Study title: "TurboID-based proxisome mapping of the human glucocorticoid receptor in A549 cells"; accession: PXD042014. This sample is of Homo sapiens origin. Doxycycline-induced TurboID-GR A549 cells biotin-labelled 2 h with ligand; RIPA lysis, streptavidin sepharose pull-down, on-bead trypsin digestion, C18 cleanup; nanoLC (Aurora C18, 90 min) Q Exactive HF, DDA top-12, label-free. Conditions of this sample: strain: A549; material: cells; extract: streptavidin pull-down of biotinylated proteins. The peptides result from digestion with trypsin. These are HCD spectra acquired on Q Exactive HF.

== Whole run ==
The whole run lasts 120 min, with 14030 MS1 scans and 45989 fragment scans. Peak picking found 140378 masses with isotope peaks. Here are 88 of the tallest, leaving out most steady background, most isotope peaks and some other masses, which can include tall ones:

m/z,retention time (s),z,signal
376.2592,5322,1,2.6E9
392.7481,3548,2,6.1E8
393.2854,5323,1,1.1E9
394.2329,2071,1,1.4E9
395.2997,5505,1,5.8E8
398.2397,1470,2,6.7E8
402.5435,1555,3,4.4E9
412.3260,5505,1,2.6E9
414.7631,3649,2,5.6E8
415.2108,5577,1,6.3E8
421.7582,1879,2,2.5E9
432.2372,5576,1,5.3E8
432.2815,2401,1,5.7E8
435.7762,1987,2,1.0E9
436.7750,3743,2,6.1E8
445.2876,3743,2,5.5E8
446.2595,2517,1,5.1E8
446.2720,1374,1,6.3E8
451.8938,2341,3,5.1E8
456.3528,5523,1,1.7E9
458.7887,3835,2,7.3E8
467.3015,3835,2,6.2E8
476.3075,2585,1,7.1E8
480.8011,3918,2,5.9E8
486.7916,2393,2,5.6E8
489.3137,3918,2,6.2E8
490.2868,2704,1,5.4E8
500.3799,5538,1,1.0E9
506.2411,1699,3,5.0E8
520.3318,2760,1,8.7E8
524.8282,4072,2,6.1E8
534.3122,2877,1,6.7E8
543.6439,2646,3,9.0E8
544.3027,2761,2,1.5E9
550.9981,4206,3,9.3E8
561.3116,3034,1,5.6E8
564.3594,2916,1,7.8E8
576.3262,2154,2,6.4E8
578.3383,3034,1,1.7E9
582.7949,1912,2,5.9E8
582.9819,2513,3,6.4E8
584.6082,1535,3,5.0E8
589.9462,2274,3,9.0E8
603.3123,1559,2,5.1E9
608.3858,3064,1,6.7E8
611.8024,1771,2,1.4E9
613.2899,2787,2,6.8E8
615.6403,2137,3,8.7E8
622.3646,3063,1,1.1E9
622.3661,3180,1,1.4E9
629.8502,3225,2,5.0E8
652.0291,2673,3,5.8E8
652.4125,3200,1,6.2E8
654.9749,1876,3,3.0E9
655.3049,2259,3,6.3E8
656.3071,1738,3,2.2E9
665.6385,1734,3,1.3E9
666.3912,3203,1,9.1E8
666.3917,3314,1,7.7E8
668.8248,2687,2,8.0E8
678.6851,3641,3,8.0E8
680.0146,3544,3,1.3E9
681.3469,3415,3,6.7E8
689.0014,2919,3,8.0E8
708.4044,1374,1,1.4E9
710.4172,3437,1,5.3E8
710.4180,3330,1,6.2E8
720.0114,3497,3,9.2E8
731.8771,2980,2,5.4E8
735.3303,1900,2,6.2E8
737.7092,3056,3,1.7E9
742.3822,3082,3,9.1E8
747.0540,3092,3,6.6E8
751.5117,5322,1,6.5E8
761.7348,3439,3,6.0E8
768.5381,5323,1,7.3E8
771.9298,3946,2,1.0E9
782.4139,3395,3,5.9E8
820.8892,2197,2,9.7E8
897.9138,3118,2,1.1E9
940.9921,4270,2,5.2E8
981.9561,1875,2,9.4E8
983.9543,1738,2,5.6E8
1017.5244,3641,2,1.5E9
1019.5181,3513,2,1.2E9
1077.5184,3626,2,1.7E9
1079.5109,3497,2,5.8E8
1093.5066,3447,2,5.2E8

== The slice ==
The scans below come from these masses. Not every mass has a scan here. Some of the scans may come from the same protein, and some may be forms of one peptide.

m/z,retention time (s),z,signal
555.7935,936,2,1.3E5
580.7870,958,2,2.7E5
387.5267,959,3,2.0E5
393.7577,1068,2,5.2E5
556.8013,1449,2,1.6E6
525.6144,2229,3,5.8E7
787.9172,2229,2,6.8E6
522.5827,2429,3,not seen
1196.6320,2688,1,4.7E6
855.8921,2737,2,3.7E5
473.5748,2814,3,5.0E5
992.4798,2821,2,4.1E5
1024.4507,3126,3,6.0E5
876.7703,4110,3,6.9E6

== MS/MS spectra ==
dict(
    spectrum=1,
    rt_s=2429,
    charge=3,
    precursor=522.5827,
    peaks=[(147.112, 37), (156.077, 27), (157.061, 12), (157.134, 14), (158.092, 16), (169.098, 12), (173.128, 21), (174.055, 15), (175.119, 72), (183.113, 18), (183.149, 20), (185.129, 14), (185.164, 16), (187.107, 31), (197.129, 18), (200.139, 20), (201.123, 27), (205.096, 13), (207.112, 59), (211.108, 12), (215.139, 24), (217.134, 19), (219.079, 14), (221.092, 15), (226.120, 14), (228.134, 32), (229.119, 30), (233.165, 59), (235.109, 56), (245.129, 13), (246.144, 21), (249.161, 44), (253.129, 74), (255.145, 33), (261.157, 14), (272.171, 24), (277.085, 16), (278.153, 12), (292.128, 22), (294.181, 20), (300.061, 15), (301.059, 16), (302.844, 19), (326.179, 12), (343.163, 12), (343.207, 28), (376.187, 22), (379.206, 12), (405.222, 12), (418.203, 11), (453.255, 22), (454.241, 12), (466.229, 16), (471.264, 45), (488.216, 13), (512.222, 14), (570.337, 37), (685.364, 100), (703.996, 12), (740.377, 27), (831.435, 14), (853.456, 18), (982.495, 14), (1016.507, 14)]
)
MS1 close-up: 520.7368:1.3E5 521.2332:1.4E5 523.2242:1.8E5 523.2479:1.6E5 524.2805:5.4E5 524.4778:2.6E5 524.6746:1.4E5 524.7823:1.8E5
Proposed sequence: MSLSSM[Oxidation]EVDVQAPR (confidence 98%)
From: Protein AHNAK2 (AHNAK2, Q8IVF2)
Ion assignments:
175.119	y1
272.171	y2
343.207	y3
471.264	y4
570.337	y5
685.364	y6
219.079	b2
158.092	y1-17
255.145	y2-17
326.179	y3-17
453.255	y4-18
454.241	y4-17
488.216	b5-18
343.163	int DVQ

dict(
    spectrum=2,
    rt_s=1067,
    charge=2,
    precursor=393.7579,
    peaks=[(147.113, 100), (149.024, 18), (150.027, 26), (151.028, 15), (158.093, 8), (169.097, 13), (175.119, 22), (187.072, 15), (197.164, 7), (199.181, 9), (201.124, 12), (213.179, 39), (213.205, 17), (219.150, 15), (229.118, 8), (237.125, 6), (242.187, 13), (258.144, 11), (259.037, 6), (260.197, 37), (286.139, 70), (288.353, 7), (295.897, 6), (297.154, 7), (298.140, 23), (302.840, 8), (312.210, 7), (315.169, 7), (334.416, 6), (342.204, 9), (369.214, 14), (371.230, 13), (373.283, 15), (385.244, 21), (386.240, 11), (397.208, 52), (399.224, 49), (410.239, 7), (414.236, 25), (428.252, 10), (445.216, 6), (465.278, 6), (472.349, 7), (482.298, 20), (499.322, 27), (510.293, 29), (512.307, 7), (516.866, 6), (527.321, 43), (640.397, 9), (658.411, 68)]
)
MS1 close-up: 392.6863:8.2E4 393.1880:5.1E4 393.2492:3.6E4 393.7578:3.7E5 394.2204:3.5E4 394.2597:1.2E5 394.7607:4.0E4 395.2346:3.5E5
Proposed sequence: ADKVLLK (confidence 95%)
From: Isoform 2 of Ubiquitin-protein ligase E3C (UBE3C, Q15386-2)
Ion assignments:
147.113	y1
260.197	y2
373.283	y3
472.349	y4
187.072	b2
315.169	b3
414.236	b4
527.321	b5
640.397	b6
242.187	y2-18
297.154	b3-18
298.140	b3-17
397.208	b4-17
510.293	b5-17
386.240	a4
499.322	a5
385.244	precursor-17(2+)

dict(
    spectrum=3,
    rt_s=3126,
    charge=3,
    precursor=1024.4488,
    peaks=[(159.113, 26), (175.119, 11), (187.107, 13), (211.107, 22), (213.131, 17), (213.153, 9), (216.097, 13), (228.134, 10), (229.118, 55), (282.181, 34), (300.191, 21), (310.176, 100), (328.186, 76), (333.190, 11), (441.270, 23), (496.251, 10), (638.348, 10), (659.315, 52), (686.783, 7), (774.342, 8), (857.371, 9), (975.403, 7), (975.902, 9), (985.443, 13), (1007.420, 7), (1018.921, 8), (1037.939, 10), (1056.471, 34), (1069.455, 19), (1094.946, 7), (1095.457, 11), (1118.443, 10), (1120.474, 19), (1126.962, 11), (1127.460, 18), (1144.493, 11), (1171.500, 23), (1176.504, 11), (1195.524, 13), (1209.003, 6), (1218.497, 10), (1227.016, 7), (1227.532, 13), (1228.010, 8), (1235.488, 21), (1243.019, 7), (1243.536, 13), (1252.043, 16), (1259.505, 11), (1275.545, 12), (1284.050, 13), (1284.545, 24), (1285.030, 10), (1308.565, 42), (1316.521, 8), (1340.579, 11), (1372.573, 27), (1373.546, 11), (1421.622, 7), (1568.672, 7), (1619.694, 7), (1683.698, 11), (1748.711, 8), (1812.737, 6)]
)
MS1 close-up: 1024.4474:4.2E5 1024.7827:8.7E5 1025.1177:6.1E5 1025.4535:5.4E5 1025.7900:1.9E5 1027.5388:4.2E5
Proposed sequence: [Acetyl]-VSVINTVDTSHEDM[Oxidation]IHDAQM[Oxidation]DYYGTR (confidence 90%)
From: Protein SEC13 homolog (SEC13, P55735)
Ion assignments:
175.119	y1
333.190	y3
496.251	y4
659.315	y5
774.342	y6
1120.474	y9
686.783	y11(2+)
229.118	b2
328.186	b3
441.270	b4
985.443	y8-64
1056.471	y9-64
1171.500	y10-64
1308.565	y11-64
1568.672	y13-64
1683.698	y14-64
211.107	b2-18
310.176	b3-18
638.348	b6-18
300.191	a3
159.113	int SV-28
187.107	int SV
216.097	int NT
228.134	int IN

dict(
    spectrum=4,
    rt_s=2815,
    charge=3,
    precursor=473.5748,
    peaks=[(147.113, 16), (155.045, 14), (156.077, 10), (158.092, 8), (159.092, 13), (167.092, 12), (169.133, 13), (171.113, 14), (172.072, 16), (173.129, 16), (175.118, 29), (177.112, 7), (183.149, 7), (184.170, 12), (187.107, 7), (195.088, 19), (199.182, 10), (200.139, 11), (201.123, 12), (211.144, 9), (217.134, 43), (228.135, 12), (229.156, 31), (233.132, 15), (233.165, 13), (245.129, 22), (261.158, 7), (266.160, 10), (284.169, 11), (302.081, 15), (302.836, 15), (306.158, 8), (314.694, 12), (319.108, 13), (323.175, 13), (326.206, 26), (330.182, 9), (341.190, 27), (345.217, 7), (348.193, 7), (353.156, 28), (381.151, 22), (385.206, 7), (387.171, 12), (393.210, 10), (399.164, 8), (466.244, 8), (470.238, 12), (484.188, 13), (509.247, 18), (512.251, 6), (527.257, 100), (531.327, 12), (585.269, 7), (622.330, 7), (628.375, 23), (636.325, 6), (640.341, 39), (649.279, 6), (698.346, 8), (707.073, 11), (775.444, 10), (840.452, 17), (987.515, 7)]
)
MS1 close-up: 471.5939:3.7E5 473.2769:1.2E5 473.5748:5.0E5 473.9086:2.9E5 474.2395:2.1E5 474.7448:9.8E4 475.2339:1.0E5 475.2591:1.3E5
Proposed sequence: GNM[Oxidation]LFSLIGEGHK (confidence 99%)
From: NHL repeat-containing protein 2 (NHLRC2, Q8NBF2)
Ion assignments:
147.113	y1
284.169	y2
341.190	y3
470.238	y4
527.257	y5
640.341	y6
840.452	y8
987.515	y9
172.072	b2
319.108	b3
266.160	y2-18
509.247	y5-18
622.330	y6-18
155.045	b2-17
302.081	b3-17
330.182	int LFS-18
348.193	int LFS
381.151	int GEGH

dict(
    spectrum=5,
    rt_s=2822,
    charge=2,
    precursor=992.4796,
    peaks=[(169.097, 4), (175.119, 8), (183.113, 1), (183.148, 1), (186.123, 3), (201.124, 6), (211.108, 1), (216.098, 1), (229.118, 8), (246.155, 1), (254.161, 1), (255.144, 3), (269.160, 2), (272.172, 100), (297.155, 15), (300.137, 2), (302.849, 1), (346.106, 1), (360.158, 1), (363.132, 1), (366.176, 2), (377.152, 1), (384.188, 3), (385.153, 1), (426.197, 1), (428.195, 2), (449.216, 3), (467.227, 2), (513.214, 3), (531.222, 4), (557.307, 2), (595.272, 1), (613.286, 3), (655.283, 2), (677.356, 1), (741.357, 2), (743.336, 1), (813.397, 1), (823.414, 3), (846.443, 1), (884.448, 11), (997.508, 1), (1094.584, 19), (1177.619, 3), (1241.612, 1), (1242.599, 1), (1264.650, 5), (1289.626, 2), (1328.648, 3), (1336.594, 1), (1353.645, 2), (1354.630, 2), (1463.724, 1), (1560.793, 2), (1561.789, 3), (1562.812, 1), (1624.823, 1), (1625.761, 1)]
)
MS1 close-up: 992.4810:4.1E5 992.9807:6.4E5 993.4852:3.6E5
Proposed sequence: EVMPAQSM[Oxidation]PLPTELGDPR (confidence 99%)
From: Protein AHNAK2 (AHNAK2, Q8IVF2)
Ion assignments:
175.119	y1
272.172	y2
557.307	y5
884.448	y8
1094.584	y10
1241.612	y11
1328.648	y12
229.118	b2
360.158	b3
743.336	b7
254.161	y2-18
255.144	y2-17
1177.619	y11-64
1264.650	y12-64
1560.793	y15-64
211.108	b2-18
201.124	a2
169.097	int PA
216.098	int QS
297.155	int PAQ
300.137	int MPA
363.132	int QSM[Oxidation]
384.188	int PAQS
428.195	int MPAQ
531.222	int PAQSM[Oxidation]
613.286	int PTELGD
1561.789	y15-64 isotope

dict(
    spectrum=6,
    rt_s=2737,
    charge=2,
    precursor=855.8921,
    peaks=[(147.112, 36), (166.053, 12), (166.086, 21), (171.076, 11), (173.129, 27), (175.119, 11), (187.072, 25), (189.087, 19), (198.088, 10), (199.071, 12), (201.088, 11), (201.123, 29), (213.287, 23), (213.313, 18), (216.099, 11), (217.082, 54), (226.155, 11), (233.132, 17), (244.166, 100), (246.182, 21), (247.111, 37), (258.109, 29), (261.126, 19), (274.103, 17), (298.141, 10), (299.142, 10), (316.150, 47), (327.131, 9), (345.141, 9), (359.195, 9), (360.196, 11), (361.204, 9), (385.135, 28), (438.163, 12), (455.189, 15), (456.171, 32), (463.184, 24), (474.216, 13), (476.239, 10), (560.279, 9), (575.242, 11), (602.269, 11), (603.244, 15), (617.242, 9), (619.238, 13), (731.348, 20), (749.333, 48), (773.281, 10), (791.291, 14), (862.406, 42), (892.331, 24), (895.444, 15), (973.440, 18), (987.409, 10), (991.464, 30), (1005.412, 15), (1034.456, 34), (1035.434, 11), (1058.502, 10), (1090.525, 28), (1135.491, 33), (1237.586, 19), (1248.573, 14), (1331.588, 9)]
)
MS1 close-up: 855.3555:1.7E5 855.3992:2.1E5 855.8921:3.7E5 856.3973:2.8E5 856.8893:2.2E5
Proposed sequence: SEVM[Oxidation]LTGDMGSLDDPK (confidence 90%)
From: Fibronectin type III domain-containing protein 3B (FNDC3B, Q53EP0)
Ion assignments:
147.112	y1
244.166	y2
359.195	y3
474.216	y4
731.348	y7
862.406	y8
1034.456	y10
1135.491	y11
1248.573	y12
217.082	b2
316.150	b3
463.184	b4
226.155	y2-18
199.071	b2-18
298.141	b3-18
189.087	a2
274.103	int TGD
360.196	int VM[Oxidation]L

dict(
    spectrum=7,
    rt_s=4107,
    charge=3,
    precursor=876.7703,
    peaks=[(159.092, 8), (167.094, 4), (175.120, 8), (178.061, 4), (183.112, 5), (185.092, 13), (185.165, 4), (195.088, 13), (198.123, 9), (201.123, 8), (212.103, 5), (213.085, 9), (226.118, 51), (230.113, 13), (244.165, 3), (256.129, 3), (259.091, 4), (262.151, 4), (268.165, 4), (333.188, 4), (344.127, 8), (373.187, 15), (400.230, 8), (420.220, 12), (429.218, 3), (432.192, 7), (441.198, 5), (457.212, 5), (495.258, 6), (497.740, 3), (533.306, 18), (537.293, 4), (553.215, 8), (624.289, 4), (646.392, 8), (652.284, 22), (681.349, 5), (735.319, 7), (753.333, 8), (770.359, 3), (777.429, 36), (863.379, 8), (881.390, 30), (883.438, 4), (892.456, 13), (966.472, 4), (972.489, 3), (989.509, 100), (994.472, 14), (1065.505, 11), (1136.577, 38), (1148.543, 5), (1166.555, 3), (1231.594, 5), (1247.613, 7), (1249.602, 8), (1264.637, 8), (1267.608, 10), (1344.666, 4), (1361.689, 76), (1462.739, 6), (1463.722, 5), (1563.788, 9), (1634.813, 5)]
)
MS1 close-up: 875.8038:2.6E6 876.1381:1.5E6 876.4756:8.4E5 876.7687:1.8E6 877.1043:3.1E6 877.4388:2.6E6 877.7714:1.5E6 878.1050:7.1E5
Proposed sequence: no reliable match

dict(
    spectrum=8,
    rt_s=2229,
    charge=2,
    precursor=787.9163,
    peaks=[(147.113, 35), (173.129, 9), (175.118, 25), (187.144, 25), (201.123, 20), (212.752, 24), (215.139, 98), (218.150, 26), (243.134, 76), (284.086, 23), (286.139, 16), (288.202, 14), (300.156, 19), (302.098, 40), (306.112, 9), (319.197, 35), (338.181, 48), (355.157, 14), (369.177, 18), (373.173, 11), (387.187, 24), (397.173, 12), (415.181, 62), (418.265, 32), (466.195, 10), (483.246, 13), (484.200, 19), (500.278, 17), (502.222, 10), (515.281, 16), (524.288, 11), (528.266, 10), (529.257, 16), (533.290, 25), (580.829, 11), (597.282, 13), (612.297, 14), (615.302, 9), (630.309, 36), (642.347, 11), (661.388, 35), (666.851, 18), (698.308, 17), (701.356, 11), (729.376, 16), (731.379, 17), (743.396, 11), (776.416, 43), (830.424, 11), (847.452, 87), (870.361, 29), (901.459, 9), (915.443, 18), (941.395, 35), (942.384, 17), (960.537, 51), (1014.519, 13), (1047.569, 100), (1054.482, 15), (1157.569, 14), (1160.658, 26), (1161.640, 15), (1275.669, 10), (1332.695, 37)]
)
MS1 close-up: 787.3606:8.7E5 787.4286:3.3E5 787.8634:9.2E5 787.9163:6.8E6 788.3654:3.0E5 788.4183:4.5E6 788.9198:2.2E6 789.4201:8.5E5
Proposed sequence: LEGDLSLADKDVTAK (confidence 99%)
From: Protein AHNAK2 (AHNAK2, Q8IVF2)
Ion assignments:
147.113	y1
218.150	y2
319.197	y3
418.265	y4
533.290	y5
661.388	y6
776.416	y7
847.452	y8
960.537	y9
1047.569	y10
524.288	y10(2+)
1160.658	y11
580.829	y11(2+)
1275.669	y12
1332.695	y13
666.851	y13(2+)
731.379	y14(2+)
243.134	b2
300.156	b3
415.181	b4
528.266	b5
615.302	b6
1157.569	b11
201.123	y2-17
515.281	y5-18
830.424	y8-17
397.173	b4-18
597.282	b6-18
215.139	a2
387.187	a4
284.086	int EGD-18
286.139	int GDL
302.098	int EGD
373.173	int GDLS

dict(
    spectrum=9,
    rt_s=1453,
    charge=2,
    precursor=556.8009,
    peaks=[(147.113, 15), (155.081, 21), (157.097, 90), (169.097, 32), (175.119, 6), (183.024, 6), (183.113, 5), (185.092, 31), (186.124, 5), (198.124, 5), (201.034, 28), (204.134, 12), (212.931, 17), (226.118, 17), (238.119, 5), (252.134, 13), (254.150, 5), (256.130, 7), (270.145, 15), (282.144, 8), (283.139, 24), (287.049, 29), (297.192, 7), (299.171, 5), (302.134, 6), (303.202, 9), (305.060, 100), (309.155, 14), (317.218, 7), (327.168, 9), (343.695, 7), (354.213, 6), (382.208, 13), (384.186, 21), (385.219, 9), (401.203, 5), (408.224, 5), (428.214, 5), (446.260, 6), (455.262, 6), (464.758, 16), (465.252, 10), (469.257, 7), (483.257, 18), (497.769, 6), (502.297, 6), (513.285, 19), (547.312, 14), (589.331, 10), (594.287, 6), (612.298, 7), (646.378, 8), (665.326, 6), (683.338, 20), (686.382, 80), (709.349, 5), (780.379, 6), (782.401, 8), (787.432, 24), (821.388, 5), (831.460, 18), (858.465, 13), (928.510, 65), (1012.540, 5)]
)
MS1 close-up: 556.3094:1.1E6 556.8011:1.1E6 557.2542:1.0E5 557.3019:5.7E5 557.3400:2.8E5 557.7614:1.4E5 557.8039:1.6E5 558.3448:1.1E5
Proposed sequence: SPPGQVTEAVK (confidence 99%)
From: Aldo-keto reductase family 1 member B1 (AKR1B1, P15121)
Ion assignments:
147.113	y1
317.218	y3
446.260	y4
547.312	y5
646.378	y6
831.460	y8
928.510	y9
464.758	y9(2+)
513.285	y10(2+)
185.092	b2
282.144	b3
157.097	a2
254.150	a3
252.134	int PPG
283.139	int PGQ
302.134	int TEA
382.208	int PGQV
401.203	int VTEA
483.257	int PGQVT
612.298	int PGQVTE

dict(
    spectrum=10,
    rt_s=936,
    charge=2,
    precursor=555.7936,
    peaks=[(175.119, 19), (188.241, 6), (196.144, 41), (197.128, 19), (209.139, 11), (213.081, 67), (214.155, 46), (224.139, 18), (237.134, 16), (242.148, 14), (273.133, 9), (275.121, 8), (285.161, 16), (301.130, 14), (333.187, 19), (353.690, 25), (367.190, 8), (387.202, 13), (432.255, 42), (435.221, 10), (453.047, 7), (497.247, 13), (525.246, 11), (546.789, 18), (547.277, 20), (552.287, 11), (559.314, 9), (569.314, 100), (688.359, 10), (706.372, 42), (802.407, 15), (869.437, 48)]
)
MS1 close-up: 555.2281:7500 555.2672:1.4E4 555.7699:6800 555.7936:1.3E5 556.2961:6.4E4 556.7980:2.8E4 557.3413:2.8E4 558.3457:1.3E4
Proposed sequence: QIYHHVTGR (confidence 99%)
From: Deoxyribose-phosphate aldolase (DERA, Q9Y315)
Ion assignments:
175.119	y1
333.187	y3
432.255	y4
569.314	y5
285.161	y5(2+)
706.372	y6
353.690	y6(2+)
869.437	y7
435.221	y7(2+)
242.148	b2
552.287	y5-17
688.359	y6-18
224.139	b2-18
387.202	b3-18
525.246	b4-17
214.155	a2
546.789	precursor-18(2+)
547.277	precursor-17(2+)
209.139	int HV-28
237.134	int HV
273.133	int YH-28
301.130	int YH

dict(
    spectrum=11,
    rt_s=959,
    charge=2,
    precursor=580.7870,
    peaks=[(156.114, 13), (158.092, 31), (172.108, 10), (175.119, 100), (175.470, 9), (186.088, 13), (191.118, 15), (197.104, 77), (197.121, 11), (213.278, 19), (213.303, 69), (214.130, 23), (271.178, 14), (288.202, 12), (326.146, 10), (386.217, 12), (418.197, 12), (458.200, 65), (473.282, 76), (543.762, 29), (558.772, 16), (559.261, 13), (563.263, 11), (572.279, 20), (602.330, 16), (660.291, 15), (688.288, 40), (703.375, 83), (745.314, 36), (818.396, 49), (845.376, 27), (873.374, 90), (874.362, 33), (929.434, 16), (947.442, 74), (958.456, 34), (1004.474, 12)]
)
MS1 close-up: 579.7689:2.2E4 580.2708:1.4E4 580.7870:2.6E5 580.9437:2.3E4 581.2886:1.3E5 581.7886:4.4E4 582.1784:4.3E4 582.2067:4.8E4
Proposed sequence: GREDTEGQIR (confidence 99%)
From: Protein AHNAK2 (AHNAK2, Q8IVF2)
Ion assignments:
175.119	y1
288.202	y2
473.282	y4
602.330	y5
703.375	y6
818.396	y7
947.442	y8
214.130	b2
458.200	b4
688.288	b6
745.314	b7
873.374	b8
158.092	y1-17
271.178	y2-17
929.434	y8-18
543.762	y9-17(2+)
197.104	b2-17
326.146	b3-17
660.291	a6
845.376	a8
572.279	precursor-17(2+)
186.088	int GQ

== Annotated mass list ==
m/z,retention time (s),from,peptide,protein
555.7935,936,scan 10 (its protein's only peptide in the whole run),QIYHHVTGR,DERA (rests on one peptide)
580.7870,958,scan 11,GREDTEGQIR,AHNAK2
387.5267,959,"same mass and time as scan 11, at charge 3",GREDTEGQIR,AHNAK2
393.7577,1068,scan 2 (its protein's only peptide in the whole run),ADKVLLK,UBE3C (rests on one peptide)
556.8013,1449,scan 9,SPPGQVTEAVK,AKR1B1
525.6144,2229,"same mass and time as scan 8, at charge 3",LEGDLSLADKDVTAK,AHNAK2
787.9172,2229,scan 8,LEGDLSLADKDVTAK,AHNAK2
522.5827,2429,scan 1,MSLSSM[Oxidation]EVDVQAPR,AHNAK2
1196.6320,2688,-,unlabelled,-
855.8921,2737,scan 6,SEVM[Oxidation]LTGDMGSLDDPK,FNDC3B
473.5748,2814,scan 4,GNM[Oxidation]LFSLIGEGHK,NHLRC2
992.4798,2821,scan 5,EVMPAQSM[Oxidation]PLPTELGDPR,AHNAK2
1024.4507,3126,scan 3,[Acetyl]-VSVINTVDTSHEDM[Oxidation]IHDAQM[Oxidation]DYYGTR,SEC13
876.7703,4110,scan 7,unlabelled,-

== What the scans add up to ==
- Scans 1, 5, 8 and 11: 4 peptides of Protein AHNAK2 (AHNAK2, Q8IVF2). These scans cover residues 386-403, 572-581, 794-807 and 980-994 of its 5795 residues.